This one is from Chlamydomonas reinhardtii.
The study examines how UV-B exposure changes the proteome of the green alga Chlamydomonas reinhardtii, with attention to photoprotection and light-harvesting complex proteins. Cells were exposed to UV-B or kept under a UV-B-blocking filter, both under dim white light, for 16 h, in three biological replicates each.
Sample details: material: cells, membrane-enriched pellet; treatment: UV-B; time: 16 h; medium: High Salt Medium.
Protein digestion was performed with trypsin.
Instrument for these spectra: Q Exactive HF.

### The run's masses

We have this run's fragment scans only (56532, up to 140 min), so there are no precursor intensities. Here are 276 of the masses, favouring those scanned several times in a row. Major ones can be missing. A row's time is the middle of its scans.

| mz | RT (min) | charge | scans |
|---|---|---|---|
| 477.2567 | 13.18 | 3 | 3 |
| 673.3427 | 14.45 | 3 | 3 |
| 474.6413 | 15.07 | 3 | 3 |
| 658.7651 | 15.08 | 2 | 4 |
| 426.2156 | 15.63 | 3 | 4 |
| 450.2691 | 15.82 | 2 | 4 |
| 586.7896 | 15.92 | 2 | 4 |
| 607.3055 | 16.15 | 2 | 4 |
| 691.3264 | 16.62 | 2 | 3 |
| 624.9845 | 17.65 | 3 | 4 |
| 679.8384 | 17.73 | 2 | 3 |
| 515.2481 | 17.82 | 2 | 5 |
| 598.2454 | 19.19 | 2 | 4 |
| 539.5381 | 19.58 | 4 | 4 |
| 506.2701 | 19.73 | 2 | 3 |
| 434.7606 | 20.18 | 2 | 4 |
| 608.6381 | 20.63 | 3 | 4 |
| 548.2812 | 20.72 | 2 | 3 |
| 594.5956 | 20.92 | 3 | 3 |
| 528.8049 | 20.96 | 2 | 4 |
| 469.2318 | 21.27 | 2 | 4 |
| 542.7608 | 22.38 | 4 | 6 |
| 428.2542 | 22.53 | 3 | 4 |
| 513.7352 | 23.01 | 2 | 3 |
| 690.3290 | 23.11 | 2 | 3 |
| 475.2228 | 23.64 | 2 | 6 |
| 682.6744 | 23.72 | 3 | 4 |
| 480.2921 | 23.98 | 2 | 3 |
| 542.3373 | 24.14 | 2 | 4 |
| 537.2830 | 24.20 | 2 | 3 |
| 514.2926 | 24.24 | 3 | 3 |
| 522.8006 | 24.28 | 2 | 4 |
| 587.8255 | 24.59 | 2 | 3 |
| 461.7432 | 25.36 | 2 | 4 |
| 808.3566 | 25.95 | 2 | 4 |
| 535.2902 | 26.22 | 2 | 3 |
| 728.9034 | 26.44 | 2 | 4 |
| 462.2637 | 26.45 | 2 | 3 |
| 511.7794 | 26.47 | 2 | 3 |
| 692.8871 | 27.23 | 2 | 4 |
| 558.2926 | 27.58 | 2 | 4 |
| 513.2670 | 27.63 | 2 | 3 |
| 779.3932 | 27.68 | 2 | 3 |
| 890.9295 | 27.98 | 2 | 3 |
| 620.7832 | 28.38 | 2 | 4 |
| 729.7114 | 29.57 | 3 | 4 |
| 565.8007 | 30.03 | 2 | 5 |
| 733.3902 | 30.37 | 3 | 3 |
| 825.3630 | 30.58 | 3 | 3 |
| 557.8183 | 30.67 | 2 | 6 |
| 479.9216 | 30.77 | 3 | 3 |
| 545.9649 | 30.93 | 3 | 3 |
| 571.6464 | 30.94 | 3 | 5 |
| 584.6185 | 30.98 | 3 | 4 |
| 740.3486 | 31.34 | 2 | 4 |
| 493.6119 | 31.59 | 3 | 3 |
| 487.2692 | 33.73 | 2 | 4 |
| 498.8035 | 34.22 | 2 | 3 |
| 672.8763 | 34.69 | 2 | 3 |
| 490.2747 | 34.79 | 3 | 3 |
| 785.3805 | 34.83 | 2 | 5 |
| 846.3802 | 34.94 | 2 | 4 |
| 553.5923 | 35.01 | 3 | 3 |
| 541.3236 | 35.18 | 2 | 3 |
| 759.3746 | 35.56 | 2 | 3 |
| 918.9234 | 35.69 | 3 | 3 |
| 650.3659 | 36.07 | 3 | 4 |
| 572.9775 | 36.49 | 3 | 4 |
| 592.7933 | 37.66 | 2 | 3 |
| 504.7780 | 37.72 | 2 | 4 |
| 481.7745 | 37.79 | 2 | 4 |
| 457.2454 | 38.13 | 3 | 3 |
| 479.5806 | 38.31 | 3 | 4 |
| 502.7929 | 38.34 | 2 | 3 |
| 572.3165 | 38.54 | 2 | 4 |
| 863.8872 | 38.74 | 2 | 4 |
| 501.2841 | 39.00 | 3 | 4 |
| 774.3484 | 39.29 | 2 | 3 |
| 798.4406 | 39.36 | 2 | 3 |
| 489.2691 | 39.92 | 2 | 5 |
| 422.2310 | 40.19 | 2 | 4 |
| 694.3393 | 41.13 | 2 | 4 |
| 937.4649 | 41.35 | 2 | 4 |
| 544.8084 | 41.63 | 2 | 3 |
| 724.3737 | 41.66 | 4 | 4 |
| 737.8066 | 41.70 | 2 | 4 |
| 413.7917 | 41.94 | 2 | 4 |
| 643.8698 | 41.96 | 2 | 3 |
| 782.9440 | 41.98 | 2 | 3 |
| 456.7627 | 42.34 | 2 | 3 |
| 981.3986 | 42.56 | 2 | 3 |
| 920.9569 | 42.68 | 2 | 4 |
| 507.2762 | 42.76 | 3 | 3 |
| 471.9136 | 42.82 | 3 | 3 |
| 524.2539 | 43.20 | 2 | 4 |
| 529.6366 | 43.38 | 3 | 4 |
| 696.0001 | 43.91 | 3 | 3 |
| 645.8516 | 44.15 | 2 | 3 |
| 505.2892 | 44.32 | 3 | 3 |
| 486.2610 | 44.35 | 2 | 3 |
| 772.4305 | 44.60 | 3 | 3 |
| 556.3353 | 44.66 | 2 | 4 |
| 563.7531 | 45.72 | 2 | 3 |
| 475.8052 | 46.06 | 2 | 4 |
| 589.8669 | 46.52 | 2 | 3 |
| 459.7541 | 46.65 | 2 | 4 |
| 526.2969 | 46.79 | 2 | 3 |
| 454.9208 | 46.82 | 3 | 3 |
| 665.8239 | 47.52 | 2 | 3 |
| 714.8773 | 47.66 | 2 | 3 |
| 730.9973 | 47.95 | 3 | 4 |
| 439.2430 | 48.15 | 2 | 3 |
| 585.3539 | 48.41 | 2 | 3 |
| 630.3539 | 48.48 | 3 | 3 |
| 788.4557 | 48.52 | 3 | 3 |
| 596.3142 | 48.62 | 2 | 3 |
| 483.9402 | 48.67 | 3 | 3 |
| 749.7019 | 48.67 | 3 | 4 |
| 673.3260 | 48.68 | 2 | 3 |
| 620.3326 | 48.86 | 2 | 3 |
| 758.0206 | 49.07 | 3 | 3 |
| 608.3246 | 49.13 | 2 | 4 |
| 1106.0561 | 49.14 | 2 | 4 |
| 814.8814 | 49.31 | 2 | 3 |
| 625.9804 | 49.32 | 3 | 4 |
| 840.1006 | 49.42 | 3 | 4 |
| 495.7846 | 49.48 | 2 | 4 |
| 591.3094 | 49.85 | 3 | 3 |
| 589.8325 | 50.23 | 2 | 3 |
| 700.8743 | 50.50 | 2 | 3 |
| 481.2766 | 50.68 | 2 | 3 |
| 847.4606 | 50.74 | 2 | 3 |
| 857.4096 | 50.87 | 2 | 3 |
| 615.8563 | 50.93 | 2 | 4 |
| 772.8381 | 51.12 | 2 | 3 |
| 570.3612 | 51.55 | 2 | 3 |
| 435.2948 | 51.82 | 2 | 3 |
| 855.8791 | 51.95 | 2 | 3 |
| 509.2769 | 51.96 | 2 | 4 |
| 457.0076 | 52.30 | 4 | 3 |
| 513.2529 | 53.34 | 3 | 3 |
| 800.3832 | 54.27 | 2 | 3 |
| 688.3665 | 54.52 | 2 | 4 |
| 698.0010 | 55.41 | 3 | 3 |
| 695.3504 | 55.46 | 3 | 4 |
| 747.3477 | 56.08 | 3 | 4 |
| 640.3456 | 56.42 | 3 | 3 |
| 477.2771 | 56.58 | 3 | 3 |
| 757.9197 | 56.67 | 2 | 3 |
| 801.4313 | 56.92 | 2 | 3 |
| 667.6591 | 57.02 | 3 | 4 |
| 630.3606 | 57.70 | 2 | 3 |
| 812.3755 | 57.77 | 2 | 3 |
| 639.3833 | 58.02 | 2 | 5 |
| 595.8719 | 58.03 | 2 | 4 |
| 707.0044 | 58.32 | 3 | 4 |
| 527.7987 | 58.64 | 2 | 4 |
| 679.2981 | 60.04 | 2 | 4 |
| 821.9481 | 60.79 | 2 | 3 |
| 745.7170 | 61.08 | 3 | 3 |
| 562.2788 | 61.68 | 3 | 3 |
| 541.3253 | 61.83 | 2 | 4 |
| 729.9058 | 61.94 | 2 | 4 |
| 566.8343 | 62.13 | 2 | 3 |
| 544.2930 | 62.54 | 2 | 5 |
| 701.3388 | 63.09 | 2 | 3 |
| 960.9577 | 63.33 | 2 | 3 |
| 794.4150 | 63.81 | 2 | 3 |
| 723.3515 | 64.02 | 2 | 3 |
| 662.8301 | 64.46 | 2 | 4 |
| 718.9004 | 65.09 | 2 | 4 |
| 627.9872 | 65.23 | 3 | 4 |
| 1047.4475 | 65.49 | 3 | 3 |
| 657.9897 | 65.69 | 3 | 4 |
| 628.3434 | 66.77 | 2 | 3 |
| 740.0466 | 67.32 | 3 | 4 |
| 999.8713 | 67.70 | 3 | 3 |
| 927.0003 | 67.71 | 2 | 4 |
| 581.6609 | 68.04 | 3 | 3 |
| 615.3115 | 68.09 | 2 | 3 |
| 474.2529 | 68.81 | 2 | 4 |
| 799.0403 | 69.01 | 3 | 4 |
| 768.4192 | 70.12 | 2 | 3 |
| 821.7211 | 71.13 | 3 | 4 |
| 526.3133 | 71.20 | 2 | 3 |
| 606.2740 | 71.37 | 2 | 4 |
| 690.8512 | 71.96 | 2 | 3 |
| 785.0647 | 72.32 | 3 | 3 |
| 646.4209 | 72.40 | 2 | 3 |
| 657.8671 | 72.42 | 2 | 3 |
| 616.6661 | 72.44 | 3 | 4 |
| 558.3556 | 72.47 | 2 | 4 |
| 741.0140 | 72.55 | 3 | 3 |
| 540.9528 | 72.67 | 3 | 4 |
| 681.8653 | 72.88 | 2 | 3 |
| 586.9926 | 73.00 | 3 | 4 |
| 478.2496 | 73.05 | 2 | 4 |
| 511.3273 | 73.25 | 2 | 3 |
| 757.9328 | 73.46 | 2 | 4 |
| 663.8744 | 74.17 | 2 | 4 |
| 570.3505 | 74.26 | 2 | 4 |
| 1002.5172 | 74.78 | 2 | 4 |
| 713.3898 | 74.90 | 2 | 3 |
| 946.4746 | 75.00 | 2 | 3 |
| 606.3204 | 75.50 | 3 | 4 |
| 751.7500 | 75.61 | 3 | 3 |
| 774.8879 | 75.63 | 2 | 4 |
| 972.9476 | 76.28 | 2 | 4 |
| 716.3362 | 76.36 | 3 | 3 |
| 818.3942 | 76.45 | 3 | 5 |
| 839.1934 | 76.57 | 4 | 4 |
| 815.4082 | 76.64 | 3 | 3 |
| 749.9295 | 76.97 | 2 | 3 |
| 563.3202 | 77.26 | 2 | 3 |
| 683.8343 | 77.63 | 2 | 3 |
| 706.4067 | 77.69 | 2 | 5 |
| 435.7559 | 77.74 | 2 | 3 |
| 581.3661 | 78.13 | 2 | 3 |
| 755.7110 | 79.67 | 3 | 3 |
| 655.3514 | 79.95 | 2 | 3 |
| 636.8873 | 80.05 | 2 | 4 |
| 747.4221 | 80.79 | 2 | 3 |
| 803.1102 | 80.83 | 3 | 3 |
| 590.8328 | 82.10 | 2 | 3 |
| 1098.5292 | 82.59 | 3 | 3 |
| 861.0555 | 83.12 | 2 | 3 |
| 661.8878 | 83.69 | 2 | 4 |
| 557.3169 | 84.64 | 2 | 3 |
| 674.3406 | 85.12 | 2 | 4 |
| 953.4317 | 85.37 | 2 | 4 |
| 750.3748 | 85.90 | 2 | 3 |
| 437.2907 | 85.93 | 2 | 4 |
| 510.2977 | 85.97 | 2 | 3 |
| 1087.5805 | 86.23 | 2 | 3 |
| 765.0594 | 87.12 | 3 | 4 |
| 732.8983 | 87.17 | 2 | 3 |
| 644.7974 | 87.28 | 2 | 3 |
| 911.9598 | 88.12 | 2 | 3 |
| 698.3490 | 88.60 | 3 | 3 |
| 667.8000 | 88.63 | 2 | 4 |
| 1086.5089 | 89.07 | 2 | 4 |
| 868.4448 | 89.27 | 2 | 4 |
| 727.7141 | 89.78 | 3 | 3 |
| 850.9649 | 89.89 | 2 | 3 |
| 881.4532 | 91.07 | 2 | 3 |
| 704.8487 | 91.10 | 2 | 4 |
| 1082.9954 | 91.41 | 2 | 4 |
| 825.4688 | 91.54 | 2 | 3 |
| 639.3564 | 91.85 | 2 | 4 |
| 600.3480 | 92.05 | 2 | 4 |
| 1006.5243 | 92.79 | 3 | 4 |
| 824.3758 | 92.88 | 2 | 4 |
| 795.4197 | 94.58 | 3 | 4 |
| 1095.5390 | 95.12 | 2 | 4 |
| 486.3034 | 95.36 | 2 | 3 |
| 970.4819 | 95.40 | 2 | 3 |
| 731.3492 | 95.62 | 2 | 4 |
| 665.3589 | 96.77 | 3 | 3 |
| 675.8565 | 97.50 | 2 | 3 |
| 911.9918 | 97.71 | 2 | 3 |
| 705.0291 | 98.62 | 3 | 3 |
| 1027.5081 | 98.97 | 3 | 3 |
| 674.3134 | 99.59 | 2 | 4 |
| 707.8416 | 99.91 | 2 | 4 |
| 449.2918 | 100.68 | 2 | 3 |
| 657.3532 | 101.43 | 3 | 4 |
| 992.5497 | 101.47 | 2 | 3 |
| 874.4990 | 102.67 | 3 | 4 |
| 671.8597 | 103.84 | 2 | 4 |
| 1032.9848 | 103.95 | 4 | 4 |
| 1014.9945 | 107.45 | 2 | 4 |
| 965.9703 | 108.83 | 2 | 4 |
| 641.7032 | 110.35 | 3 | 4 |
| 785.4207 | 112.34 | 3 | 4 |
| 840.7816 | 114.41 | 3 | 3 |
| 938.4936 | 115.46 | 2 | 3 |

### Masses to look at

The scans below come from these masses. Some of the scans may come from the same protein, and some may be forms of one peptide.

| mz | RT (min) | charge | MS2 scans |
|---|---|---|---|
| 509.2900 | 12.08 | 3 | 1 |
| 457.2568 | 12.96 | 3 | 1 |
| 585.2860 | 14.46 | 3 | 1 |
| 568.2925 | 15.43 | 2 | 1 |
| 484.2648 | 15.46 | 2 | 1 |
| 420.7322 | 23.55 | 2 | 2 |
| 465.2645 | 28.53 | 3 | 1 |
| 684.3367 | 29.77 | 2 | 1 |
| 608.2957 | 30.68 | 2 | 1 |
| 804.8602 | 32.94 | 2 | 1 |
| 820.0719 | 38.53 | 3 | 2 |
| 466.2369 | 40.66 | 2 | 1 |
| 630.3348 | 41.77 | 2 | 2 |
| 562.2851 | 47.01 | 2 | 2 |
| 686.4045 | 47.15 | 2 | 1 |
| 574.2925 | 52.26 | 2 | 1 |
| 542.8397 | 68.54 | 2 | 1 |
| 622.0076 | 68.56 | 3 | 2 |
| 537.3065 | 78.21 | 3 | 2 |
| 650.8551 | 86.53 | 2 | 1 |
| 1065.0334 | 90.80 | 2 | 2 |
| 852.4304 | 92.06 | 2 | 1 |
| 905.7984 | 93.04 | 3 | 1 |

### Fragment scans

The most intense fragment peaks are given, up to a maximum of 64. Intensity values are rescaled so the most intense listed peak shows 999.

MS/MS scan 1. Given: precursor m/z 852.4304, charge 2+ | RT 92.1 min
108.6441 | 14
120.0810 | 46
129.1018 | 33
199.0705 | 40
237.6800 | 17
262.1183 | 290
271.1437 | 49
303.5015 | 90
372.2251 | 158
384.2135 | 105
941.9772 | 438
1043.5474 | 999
Top candidate: FNVWNPSTWSLGPAK
P(correct): 60%
Competing matches: none close
Peak annotations: 1043.5474 -> y10, 262.1183 -> b2, 372.2251 -> y4, 120.0810 -> F immonium, 129.1018 -> y1-H2O

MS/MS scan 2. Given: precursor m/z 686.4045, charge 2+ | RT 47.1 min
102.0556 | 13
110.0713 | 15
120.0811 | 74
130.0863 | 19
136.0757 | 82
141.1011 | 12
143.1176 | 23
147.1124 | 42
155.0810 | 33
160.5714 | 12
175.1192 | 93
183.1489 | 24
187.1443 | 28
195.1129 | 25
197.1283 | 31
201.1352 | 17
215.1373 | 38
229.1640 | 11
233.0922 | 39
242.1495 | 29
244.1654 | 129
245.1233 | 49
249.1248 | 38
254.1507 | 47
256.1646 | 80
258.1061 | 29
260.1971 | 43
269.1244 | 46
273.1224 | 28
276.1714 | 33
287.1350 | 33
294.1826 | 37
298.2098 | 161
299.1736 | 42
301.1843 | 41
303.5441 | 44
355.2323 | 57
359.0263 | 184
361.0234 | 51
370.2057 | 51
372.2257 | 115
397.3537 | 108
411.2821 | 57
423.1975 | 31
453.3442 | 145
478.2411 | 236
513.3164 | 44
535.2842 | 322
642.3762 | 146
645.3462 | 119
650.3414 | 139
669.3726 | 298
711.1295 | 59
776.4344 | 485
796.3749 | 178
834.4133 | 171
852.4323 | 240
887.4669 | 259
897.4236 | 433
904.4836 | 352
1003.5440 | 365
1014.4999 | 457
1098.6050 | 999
Top candidate: LLAAVQAAVYGAPK
P(correct): 99%
Competing matches: none close
Peak annotations: 776.4344 -> y8, 1003.5440 -> y10, 904.4836 -> y9, 535.2842 -> y5, 887.4669 -> y9-NH3, 298.2098 -> b3, 244.1654 -> y2, 372.2257 -> y4, 136.0757 -> Y immonium, 256.1646 -> internal LAA, 355.2323 -> internal LAAV, 370.2057 -> internal AAVQ, 147.1124 -> y1, 242.1495 -> internal AAV, 130.0863 -> y1-NH3

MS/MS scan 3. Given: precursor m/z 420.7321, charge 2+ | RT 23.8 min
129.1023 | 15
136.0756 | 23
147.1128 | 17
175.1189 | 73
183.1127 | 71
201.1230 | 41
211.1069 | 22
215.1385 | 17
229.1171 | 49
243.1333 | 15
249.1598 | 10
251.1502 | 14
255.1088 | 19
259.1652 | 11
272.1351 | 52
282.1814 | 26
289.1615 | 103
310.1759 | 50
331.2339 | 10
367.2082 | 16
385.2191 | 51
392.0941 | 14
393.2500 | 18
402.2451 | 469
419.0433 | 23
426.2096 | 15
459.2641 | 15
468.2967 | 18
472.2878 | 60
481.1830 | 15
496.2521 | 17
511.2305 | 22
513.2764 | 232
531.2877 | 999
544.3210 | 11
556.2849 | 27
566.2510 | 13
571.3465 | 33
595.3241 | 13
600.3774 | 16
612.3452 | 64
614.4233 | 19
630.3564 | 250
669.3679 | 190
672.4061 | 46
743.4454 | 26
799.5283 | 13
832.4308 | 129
Top candidate: [Gln->pyro-Glu]-QVVELNR
P(correct): 99%
Competing matches: none close
Peak annotations: 531.2877 -> y4, 402.2451 -> y3, 630.3564 -> y5, 513.2764 -> y4-H2O, 289.1615 -> y2, 175.1189 -> y1, 183.1127 -> a2, 612.3452 -> y5-H2O, 272.1351 -> y2-NH3, 385.2191 -> y3-NH3, 310.1759 -> b3, 229.1171 -> internal VE, 201.1230 -> internal VE-CO, 282.1814 -> a3, 211.1069 -> b2, 215.1385 -> internal EL-CO, 243.1333 -> internal EL

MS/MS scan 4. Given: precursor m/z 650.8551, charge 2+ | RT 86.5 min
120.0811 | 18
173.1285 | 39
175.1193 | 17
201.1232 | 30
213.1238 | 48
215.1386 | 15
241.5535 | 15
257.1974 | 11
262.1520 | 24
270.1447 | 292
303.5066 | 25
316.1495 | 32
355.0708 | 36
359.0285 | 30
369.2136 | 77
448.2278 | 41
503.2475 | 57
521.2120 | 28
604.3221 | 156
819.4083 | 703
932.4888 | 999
Top candidate: [Formyl]-ALGVLSQGVWSR
P(correct): 85%
Competing matches: none close
Peak annotations: 932.4888 -> y8, 819.4083 -> y7, 270.1447 -> b3, 604.3221 -> y5, 369.2136 -> b4, 213.1238 -> b2, 448.2278 -> y3, 173.1285 -> internal LS-CO, 201.1232 -> internal LS, 262.1520 -> y2, 175.1193 -> y1

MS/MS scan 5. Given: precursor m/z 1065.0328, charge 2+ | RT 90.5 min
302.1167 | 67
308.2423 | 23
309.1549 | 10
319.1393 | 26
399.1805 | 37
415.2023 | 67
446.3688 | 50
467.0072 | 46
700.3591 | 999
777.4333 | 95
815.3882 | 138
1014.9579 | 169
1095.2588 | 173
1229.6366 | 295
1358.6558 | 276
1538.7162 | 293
Top candidate: GIPGM[Oxidation]LWETSLLDPEEGIR
P(correct): 60%
Competing matches: none close
Peak annotations: 700.3591 -> y6, 1229.6366 -> y11, 1358.6558 -> y12, 815.3882 -> y7, 415.2023 -> internal IPGM[Oxidation], 302.1167 -> internal PGM[Oxidation]

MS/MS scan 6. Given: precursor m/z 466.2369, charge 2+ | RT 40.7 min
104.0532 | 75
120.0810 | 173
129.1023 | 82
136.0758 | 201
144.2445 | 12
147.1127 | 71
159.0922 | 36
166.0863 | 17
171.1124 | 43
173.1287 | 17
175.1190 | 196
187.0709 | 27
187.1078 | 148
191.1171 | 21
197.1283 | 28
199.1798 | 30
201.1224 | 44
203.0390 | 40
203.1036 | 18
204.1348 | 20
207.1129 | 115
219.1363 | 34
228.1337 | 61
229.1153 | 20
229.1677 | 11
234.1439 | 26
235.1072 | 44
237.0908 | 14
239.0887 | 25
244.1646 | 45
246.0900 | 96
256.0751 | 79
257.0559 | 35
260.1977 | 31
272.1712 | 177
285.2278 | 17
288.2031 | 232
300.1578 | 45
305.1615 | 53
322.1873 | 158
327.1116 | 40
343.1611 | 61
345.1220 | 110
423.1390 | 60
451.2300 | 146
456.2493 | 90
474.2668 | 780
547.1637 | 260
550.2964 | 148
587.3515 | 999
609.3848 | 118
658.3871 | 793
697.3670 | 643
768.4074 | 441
Top candidate: YAFVEFR
P(correct): 99%
Competing matches: none close
Peak annotations: 697.3670 -> y5, 768.4074 -> y6, 136.0758 -> Y immonium, 175.1190 -> y1, 120.0810 -> F immonium, 322.1873 -> y2, 550.2964 -> y4, 451.2300 -> y3, 207.1129 -> a2, 305.1615 -> y2-NH3, 235.1072 -> b2

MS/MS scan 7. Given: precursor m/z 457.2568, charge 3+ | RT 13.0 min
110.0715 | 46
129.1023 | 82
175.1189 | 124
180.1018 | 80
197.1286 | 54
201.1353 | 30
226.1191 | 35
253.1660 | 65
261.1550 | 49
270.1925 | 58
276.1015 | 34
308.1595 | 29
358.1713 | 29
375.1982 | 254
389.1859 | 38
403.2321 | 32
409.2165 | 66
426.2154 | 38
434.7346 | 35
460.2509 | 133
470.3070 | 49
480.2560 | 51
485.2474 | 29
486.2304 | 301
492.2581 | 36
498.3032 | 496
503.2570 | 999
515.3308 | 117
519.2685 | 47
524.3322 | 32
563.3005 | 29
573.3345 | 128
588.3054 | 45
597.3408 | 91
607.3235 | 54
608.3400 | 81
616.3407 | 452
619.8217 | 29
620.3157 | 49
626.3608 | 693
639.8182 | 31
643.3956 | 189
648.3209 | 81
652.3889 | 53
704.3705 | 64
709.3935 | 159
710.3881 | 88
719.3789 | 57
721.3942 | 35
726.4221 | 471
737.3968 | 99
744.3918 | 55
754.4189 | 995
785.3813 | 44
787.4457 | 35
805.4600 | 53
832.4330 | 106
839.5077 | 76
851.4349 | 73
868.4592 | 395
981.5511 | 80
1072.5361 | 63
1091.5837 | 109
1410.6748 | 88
Top candidate: LRVEQQIQAER
P(correct): 99%
Competing matches: none close
Peak annotations: 503.2570 -> y4, 754.4189 -> b6, 626.3608 -> b5, 498.3032 -> b4, 726.4221 -> a6, 616.3407 -> y5, 486.2304 -> y4-NH3, 375.1982 -> y3, 175.1189 -> y1, 737.3968 -> b6-NH3, 253.1660 -> b2-NH3, 270.1925 -> b2, 744.3918 -> y6, 470.3070 -> a4, 485.2474 -> y4-H2O, 358.1713 -> y3-NH3
Likely co-fragmented peptide: IM[Oxidation]QISAHLAQNK, 3+, precursor 457.25. Ions: 261.1550 -> y2, 389.1859 -> b3, 460.2509 -> y4, 573.3345 -> y5, 868.4592 -> y8, 981.5511 -> y9

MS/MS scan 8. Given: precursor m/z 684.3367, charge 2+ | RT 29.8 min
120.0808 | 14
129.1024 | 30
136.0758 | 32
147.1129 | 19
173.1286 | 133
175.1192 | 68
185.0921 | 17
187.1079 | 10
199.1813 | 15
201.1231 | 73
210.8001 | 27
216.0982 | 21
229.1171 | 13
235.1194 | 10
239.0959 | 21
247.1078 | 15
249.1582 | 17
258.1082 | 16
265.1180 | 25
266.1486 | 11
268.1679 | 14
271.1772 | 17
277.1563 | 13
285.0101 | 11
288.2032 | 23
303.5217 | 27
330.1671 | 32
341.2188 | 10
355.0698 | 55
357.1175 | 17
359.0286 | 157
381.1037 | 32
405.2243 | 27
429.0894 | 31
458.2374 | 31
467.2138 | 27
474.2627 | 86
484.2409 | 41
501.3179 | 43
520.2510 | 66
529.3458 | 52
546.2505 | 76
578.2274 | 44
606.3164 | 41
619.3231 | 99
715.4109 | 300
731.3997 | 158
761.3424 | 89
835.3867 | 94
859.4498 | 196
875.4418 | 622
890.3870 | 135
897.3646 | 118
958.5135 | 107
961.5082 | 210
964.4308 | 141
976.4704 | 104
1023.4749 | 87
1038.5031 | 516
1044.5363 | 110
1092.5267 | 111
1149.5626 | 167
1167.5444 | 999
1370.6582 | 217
Top candidate: TVEYC[Carbamidomethyl]GEQLLR
P(correct): 99%
Competing matches: none close
Peak annotations: 1167.5444 -> y9, 875.4418 -> y7, 1038.5031 -> y8, 715.4109 -> y6, 173.1286 -> a2, 201.1231 -> b2, 175.1192 -> y1, 529.3458 -> y4, 136.0758 -> Y immonium, 330.1671 -> b3, 288.2032 -> y2, 271.1772 -> y2-NH3, 258.1082 -> internal EQ, 229.1171 -> internal VE

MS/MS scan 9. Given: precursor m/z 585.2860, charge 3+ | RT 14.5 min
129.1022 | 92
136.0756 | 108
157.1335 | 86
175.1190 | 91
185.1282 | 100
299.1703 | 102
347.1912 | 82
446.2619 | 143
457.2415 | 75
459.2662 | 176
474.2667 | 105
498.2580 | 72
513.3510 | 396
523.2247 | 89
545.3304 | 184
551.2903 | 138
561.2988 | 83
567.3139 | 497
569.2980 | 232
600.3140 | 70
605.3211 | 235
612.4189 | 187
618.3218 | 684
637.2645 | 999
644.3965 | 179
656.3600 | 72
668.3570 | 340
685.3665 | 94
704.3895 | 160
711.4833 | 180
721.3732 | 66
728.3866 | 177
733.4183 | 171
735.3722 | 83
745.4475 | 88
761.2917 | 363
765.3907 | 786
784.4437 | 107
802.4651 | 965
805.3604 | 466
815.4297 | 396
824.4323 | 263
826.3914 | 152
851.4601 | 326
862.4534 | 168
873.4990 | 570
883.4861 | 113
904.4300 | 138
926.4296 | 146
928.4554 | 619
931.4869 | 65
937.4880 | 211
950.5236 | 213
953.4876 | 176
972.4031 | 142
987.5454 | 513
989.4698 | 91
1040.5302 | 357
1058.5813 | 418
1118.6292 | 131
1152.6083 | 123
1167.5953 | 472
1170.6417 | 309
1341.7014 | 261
Top candidate: KQPAGSPC[Carbamidomethyl]YFGSPTTR
P(correct): 90%
Competing matches: none close
Peak annotations: 765.3907 -> y7, 618.3218 -> y6, 928.4554 -> y8, 569.2980 -> b6, 826.3914 -> b8, 551.2903 -> b6-H2O, 136.0756 -> Y immonium, 474.2667 -> y4, 175.1190 -> y1, 561.2988 -> y5, 457.2415 -> y4-NH3, 600.3140 -> y6-H2O

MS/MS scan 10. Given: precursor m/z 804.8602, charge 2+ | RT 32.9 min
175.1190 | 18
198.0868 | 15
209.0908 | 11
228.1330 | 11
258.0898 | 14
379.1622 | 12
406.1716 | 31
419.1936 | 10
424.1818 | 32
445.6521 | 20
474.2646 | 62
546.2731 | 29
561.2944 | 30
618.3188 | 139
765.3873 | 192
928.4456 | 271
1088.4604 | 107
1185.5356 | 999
Relative to scan 9, this peptide measures about 145.13 Da lighter. Recurring here: that scan's y1, y4, y5, y6, y7 and y8.
Top candidate: [Gln->pyro-Glu]-QPAGSPC[Carbamidomethyl]YFGSPTTR
P(correct): 99%
Competing matches: none close
Peak annotations: 1185.5356 -> y10, 928.4456 -> y8, 765.3873 -> y7, 618.3188 -> y6, 474.2646 -> y4, 424.1818 -> b5, 406.1716 -> b5-H2O, 561.2944 -> y5, 175.1190 -> y1, 258.0898 -> internal PC[Carbamidomethyl], 209.0908 -> b2

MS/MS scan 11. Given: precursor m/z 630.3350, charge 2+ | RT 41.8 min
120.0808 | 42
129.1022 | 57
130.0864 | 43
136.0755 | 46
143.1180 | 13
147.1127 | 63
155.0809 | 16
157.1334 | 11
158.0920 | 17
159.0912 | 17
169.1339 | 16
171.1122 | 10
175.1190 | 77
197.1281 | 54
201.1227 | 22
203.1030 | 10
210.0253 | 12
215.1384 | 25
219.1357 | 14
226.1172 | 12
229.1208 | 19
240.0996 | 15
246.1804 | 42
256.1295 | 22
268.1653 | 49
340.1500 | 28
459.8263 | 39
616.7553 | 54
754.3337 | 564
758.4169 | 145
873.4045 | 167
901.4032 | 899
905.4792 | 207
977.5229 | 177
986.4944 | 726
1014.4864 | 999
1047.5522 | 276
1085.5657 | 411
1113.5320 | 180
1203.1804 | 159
Top candidate: [Gln->pyro-Glu]-QLDEERFIVK
P(correct): 45%
Competing matches: none close
Peak annotations: 1014.4864 -> b8, 901.4032 -> b7, 986.4944 -> a8, 754.3337 -> b6, 873.4045 -> a7, 147.1127 -> y1, 129.1022 -> y1-H2O, 197.1281 -> a2, 130.0864 -> y1-NH3, 246.1804 -> y2, 120.0808 -> F immonium, 340.1500 -> b3

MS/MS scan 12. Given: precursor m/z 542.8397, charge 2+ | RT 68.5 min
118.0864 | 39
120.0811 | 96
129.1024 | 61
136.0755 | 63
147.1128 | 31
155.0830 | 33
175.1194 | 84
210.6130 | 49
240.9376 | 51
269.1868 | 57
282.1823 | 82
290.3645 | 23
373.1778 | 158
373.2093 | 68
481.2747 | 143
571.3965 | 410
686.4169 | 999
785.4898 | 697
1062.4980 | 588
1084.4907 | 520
Top candidate: VSLVDALIVR
P(correct): 90%
Competing matches: none close
Peak annotations: 686.4169 -> y6, 785.4898 -> y7, 571.3965 -> y5, 175.1194 -> y1, 282.1823 -> b3-H2O

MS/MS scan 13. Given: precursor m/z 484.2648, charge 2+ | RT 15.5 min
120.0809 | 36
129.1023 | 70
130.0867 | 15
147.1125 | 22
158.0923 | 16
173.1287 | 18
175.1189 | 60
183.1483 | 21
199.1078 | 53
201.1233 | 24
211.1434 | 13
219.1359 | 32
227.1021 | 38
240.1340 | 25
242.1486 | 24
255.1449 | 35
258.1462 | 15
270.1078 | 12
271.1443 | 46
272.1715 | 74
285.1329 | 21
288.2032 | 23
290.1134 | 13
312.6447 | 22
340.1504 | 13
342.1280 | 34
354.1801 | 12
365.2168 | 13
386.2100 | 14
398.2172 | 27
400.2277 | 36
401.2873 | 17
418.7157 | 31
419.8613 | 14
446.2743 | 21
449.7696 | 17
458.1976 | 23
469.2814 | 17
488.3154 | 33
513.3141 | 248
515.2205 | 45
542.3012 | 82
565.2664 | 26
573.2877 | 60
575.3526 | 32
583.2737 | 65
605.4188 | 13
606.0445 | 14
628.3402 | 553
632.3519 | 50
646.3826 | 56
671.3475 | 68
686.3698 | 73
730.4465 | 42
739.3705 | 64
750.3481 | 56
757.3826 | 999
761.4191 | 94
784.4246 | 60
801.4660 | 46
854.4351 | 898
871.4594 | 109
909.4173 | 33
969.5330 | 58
Top candidate: LPEDLQPR
P(correct): 99%
Competing matches: none close
Peak annotations: 757.3826 -> y6, 854.4351 -> y7, 628.3402 -> y5, 513.3141 -> y4, 272.1715 -> y2, 583.2737 -> internal PEDLQ, 739.3705 -> y6-H2O, 175.1189 -> y1, 199.1078 -> internal PE-CO, 227.1021 -> internal PE, 400.2277 -> y3, 255.1449 -> y2-NH3, 342.1280 -> internal PED, 418.7157 -> y7-H2O²⁺, 242.1486 -> internal LQ, 183.1483 -> a2, 158.0923 -> y1-NH3, 211.1434 -> b2
Likely co-fragmented peptide: GNYTEKDASSLIR, 3+, precursor 485.25. Ions: 288.2032 -> y2, 401.2873 -> y3, 488.3154 -> y4, 575.3526 -> y5, 646.3826 -> y6, 761.4191 -> y7

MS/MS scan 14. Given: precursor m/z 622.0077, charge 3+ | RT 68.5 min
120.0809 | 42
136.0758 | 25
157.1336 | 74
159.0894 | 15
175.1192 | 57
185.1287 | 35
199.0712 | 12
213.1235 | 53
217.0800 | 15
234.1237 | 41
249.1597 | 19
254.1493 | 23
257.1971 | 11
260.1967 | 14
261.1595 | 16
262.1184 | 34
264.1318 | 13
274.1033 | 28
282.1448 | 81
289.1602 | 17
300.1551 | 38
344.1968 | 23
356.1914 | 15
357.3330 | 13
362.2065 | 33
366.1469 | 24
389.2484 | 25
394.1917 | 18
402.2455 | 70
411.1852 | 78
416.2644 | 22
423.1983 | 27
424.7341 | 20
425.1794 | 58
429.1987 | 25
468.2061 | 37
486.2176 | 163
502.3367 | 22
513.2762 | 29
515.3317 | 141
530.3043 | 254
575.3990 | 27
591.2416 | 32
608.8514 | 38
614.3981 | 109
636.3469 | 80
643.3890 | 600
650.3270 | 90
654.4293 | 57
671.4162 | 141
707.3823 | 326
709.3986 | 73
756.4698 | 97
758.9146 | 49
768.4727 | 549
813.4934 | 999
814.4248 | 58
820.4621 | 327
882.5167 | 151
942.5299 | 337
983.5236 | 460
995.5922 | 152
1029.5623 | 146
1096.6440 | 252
Top candidate: ALFDPSHTLNPGVILNR
P(correct): 98%
Competing matches: none close
Peak annotations: 768.4727 -> y7, 1096.6440 -> y10, 995.5922 -> y9, 882.5167 -> y8, 515.3317 -> y4, 671.4162 -> y6, 614.3981 -> y5, 650.3270 -> internal PSHTLN, 157.1336 -> a2, 709.3986 -> y13²⁺, 402.2455 -> y3, 175.1192 -> y1, 120.0809 -> F immonium, 608.8514 -> y11-NH3²⁺, 185.1287 -> b2, 423.1983 -> internal PSHT, 254.1493 -> internal PGV, 289.1602 -> y2

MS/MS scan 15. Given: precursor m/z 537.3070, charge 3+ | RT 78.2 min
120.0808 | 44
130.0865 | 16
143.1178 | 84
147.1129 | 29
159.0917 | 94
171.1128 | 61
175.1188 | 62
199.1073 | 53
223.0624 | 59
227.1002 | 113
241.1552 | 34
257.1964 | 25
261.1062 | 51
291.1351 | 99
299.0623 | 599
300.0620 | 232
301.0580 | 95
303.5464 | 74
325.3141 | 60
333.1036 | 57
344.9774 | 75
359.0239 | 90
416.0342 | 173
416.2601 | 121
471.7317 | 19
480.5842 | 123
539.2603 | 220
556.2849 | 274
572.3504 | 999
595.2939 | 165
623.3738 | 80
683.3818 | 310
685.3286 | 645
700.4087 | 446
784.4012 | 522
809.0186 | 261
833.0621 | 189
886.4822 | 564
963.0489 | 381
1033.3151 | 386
Top candidate: AVLTPEIWQGVLQR
P(correct): 90%
Competing matches: none close
Peak annotations: 572.3504 -> y5, 886.4822 -> y7, 700.4087 -> y6, 683.3818 -> y6-NH3, 416.2601 -> y3, 159.0917 -> W immonium, 143.1178 -> a2, 175.1188 -> y1, 171.1128 -> b2

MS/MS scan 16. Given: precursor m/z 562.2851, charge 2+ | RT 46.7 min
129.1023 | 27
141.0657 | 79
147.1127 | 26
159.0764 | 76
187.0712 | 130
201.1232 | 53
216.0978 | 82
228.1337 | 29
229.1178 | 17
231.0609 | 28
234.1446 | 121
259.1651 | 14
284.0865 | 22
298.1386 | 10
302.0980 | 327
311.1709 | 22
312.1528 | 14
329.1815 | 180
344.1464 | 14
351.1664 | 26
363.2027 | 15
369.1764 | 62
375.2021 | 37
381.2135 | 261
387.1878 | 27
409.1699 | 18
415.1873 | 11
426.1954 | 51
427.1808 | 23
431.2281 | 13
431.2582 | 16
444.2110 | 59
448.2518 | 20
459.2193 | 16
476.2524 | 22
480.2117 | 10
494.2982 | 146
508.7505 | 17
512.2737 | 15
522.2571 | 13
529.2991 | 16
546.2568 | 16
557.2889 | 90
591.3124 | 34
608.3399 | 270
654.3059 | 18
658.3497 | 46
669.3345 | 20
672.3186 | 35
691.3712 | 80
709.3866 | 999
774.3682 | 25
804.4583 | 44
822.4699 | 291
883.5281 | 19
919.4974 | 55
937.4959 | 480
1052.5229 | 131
Top candidate: ADDLTNLFSK
P(correct): 99%
Competing matches: none close
Peak annotations: 709.3866 -> y6, 937.4959 -> y8, 302.0980 -> b3, 822.4699 -> y7, 608.3399 -> y5, 381.2135 -> y3, 329.1815 -> internal LTN, 494.2982 -> y4, 1052.5229 -> y9, 187.0712 -> b2, 234.1446 -> y2, 216.0978 -> internal TN, 691.3712 -> y6-H2O, 159.0764 -> a2, 444.2110 -> internal DLTN, 201.1232 -> internal DL-CO, 804.4583 -> y7-H2O, 375.2021 -> internal NLF, 591.3124 -> y5-NH3, 228.1337 -> internal NL, 231.0609 -> internal DD, 129.1023 -> y1-H2O, 147.1127 -> y1, 284.0865 -> b3-H2O, 311.1709 -> internal LTN-H2O, 476.2524 -> internal TNLF, 229.1178 -> internal DL, 363.2027 -> y3-H2O, 344.1464 -> internal DDL

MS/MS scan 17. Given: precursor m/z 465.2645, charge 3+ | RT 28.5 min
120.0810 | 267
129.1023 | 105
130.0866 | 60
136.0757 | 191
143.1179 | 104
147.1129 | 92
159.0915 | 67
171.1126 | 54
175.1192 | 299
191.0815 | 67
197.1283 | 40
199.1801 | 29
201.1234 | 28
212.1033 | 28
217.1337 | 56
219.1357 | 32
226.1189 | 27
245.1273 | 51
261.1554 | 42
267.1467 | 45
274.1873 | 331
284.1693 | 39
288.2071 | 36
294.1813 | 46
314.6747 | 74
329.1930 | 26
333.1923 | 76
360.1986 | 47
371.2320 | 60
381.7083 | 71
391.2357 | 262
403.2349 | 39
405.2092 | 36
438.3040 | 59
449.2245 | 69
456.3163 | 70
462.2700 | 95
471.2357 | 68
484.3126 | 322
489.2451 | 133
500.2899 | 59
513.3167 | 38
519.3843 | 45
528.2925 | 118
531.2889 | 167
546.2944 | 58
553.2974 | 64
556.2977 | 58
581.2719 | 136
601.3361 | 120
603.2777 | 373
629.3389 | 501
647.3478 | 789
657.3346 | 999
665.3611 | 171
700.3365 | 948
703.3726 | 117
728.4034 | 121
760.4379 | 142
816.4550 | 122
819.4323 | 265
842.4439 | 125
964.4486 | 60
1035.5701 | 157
Top candidate: KIEIPLPNENAR
P(correct): 99%
Competing matches: none close
Peak annotations: 700.3365 -> y6, 603.2777 -> y5, 484.3126 -> b4, 175.1192 -> y1, 489.2451 -> y4, 601.3361 -> b11-H2O²⁺, 456.3163 -> a4, 471.2357 -> y4-H2O, 371.2320 -> b3, 245.1273 -> y4²⁺, 360.1986 -> y3

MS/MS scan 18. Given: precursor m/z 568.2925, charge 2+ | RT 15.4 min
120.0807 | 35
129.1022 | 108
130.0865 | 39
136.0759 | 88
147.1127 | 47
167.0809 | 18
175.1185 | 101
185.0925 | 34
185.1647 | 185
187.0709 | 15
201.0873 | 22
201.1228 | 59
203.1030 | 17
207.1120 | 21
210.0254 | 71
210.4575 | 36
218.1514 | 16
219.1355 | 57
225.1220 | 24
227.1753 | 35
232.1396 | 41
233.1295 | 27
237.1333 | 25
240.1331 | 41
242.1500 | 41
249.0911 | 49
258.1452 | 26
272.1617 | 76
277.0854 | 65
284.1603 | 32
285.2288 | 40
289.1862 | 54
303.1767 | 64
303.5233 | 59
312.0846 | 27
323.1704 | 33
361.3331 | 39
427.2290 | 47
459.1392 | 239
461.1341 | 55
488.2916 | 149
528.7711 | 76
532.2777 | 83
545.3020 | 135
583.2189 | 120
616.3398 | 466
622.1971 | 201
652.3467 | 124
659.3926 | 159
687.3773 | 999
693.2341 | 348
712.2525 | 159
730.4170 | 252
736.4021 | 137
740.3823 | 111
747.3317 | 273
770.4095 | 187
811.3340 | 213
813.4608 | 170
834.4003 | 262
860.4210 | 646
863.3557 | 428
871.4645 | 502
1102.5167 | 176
Top candidate: SLTM[Oxidation]AALEQR
P(correct): 99%
Competing matches: none close
Peak annotations: 687.3773 -> y6, 871.4645 -> y8-CH4SO, 616.3398 -> y5, 770.4095 -> y7-CH4SO, 545.3020 -> y4, 175.1185 -> y1, 303.1767 -> y2, 201.1228 -> b2, 284.1603 -> b3-H2O

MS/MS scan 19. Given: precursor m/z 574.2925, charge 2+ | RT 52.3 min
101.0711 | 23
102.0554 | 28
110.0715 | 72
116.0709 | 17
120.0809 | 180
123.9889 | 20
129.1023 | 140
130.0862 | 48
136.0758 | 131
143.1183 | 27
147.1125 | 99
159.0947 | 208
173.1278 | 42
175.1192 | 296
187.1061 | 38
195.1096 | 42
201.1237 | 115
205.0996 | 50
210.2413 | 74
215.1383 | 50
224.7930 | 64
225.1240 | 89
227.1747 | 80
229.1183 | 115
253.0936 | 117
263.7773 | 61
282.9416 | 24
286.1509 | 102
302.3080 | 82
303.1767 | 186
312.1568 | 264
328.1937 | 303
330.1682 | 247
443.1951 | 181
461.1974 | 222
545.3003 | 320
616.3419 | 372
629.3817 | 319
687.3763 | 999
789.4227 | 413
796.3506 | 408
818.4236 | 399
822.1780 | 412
Relative to scan 18, this peptide measures about 12.00 Da heavier. Recurring here: that scan's y1, y2, y4, y5 and y6.
Top candidate: [Formyl]-SLTMAALEQR
P(correct): 90%
Competing matches: none close
Peak annotations: 687.3763 -> y6, 818.4236 -> y7, 616.3419 -> y5, 545.3003 -> y4, 175.1192 -> y1, 312.1568 -> b3-H2O, 330.1682 -> b3, 461.1974 -> b4, 303.1767 -> y2, 443.1951 -> b4-H2O, 201.1237 -> a2, 229.1183 -> b2, 286.1509 -> y2-NH3, 215.1383 -> internal LT, 102.0554 -> E immonium, 101.0711 -> Q immonium

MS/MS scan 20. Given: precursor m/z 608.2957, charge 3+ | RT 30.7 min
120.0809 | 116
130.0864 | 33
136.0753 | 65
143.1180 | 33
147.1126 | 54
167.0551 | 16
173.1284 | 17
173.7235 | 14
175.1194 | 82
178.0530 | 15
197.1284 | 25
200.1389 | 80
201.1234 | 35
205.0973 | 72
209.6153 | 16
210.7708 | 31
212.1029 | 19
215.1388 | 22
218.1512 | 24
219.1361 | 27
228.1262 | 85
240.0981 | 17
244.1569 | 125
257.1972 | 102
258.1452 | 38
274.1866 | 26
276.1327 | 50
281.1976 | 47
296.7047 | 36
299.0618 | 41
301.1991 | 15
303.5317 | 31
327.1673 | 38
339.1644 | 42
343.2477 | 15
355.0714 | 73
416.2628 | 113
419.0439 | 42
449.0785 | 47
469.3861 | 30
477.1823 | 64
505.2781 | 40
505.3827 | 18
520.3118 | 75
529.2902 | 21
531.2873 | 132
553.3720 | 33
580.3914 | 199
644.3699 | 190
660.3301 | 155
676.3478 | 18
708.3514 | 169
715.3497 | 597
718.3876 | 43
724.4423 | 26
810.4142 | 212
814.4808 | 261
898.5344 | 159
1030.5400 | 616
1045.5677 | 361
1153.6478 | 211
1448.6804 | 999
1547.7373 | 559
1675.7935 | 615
Top candidate: no confident match

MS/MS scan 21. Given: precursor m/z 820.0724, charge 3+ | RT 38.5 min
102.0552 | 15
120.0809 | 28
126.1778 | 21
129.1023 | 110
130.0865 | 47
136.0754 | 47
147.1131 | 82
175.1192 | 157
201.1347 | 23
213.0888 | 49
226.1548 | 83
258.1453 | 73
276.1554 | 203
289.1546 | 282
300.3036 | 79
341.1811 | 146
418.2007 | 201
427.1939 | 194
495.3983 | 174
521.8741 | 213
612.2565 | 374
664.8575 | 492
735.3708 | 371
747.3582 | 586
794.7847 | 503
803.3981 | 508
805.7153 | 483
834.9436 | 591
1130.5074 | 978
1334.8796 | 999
Top candidate: [Formyl]-FLEDEQPKDPEQTKQDLIEK
P(correct): 35%
Competing matches: none close
Peak annotations: 1130.5074 -> b9, 834.9436 -> y14²⁺, 664.8575 -> y11²⁺, 289.1546 -> b2, 276.1554 -> y2, 418.2007 -> b3, 341.1811 -> internal PKD, 129.1023 -> y1-H2O, 147.1131 -> y1, 258.1453 -> y2-H2O, 130.0865 -> y1-NH3, 120.0809 -> F immonium, 102.0552 -> E immonium

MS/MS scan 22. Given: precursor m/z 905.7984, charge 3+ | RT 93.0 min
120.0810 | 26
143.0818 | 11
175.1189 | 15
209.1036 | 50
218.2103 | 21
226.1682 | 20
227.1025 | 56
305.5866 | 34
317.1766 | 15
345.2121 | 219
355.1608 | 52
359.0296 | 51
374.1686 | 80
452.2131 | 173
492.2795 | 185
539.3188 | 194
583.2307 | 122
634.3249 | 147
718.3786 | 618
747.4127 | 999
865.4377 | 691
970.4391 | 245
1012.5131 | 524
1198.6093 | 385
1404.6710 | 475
Top candidate: AHPLTNLPPAGEISTGFFFPEFPTK
P(correct): 90%
Competing matches: none close
Peak annotations: 747.4127 -> b7, 865.4377 -> y7, 718.3786 -> y6, 1012.5131 -> y8, 1404.6710 -> y12, 1198.6093 -> b12, 345.2121 -> y3, 539.3188 -> internal PLTNL, 492.2795 -> y4, 452.2131 -> internal PPAGE, 634.3249 -> b6, 374.1686 -> internal FPE, 227.1025 -> internal PE, 355.1608 -> internal PAGE, 209.1036 -> b2, 120.0810 -> F immonium

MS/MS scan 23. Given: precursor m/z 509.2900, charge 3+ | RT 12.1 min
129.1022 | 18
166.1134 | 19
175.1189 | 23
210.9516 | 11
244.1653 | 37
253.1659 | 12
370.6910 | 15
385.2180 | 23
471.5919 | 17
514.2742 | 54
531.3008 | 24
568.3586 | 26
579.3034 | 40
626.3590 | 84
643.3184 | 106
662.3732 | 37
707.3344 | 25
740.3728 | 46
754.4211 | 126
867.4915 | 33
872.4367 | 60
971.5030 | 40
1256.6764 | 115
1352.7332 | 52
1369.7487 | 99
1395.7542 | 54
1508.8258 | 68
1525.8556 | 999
Relative to scan 7, the neutral mass is about 156.10 Da heavier. Shared peaks include that scan's b5, b6 and y1. Shifted by that mass: that scan's y3 to 531.3008 (y4 here).
Top candidate: LRVEQQIQAERR
P(correct): 99%
Competing matches: none close
Peak annotations: 1525.8556 -> precursor, 754.4211 -> b6, 1256.6764 -> y10, 626.3590 -> b5, 514.2742 -> y4-NH3, 1395.7542 -> y11-NH3, 579.3034 -> y9²⁺, 867.4915 -> b7, 531.3008 -> y4, 175.1189 -> y1, 385.2180 -> internal RVE, 166.1134 -> y2²⁺, 471.5919 -> y11³⁺, 253.1659 -> b2-NH3

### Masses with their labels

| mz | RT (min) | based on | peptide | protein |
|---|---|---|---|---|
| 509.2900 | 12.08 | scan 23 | LRVEQQIQAERR | AAA+ ATPase domain-containing protein (A0A2K3DV76) |
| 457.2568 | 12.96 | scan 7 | LRVEQQIQAER | AAA+ ATPase domain-containing protein (A0A2K3DV76) |
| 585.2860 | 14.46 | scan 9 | KQPAGSPC[Carbamidomethyl]YFGSPTTR | Pherophorin domain-containing protein (A0A2K3E1H8) |
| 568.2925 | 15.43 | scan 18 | SLTM[Oxidation]AALEQR | Citrate synthase (A8JHC9) |
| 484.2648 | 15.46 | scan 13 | LPEDLQPR | Guanine nucleotide-binding protein subunit beta-like protein (A0A2K3D224) |
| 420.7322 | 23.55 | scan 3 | [Gln->pyro-Glu]-QVVELNR | psbL |
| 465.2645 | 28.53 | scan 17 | KIEIPLPNENAR | AAA+ ATPase domain-containing protein (A8IR41) |
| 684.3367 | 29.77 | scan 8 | TVEYC[Carbamidomethyl]GEQLLR | Guanine nucleotide-binding protein subunit beta-like protein (A0A2K3D224) |
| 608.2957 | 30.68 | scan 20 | not assigned | - |
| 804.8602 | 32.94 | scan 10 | [Gln->pyro-Glu]-QPAGSPC[Carbamidomethyl]YFGSPTTR | Pherophorin domain-containing protein (A0A2K3E1H8) |
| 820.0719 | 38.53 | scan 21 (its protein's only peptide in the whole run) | [Formyl]-FLEDEQPKDPEQTKQDLIEK (only a guess) | Uncharacterized protein (A8J906), if the peptide is right (rests on one peptide) |
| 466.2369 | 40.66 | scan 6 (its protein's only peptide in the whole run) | YAFVEFR | RRM domain-containing protein (A0A2K3CSA5) (rests on one peptide) |
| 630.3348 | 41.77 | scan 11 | [Gln->pyro-Glu]-QLDEERFIVK (only a guess) | AAA+ ATPase domain-containing protein (A8IR41), if the peptide is right |
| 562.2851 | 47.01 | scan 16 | ADDLTNLFSK | RRM domain-containing protein (A0A2K3DDE6) |
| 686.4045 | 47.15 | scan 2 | LLAAVQAAVYGAPK | AAA+ ATPase domain-containing protein (A0A2K3DV76) |
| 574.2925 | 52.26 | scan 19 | [Formyl]-SLTMAALEQR | Citrate synthase (A8JHC9) |
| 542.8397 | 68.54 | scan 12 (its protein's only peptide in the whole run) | VSLVDALIVR | D-3-phosphoglycerate dehydrogenase (A0A2K3DKT2) (rests on one peptide) |
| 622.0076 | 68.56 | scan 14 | ALFDPSHTLNPGVILNR | D-lactate dehydrogenase (cytochrome) (A8J2E9) |
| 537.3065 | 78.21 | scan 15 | AVLTPEIWQGVLQR | AAA+ ATPase domain-containing protein (A0A2K3DV76) |
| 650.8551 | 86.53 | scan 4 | [Formyl]-ALGVLSQGVWSR | Citrate synthase (A8JHC9) |
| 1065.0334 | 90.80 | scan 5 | GIPGM[Oxidation]LWETSLLDPEEGIR (uncertain) | Citrate synthase (A8JHC9), if the peptide is right |
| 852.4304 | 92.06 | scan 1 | FNVWNPSTWSLGPAK (uncertain) | AAA+ ATPase domain-containing protein (A0A2K3DV76), if the peptide is right |
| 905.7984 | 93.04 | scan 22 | AHPLTNLPPAGEISTGFFFPEFPTK | Translocon-associated protein subunit alpha (A8JE83) |

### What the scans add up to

- Scans 2, 7, 15 and 23: 4 peptides of AAA+ ATPase domain-containing protein (CHLRE_03g144967v5, A0A2K3DV76). These scans cover residues 167-178 and 563-590 of its 621 residues. Scan 1 may belong here too.
- Scans 4, 18 and 19: 2 peptides of Citrate synthase (CHLRE_12g514750v5, A8JHC9). These scans cover residues 432-443 and 454-463 of its 469 residues. Scan 5 may belong here too.
- Scans 8 and 13: 2 peptides of Guanine nucleotide-binding protein subunit beta-like protein (CHLRE_12g495650v5, A0A2K3D224). These scans cover residues 162-169 and 240-250 of its 700 residues.
- Scans 9 and 10: 2 peptides of Pherophorin domain-containing protein (CHLRE_02g094450v5, A0A2K3E1H8). These scans cover residues 74-89 of its 819 residues.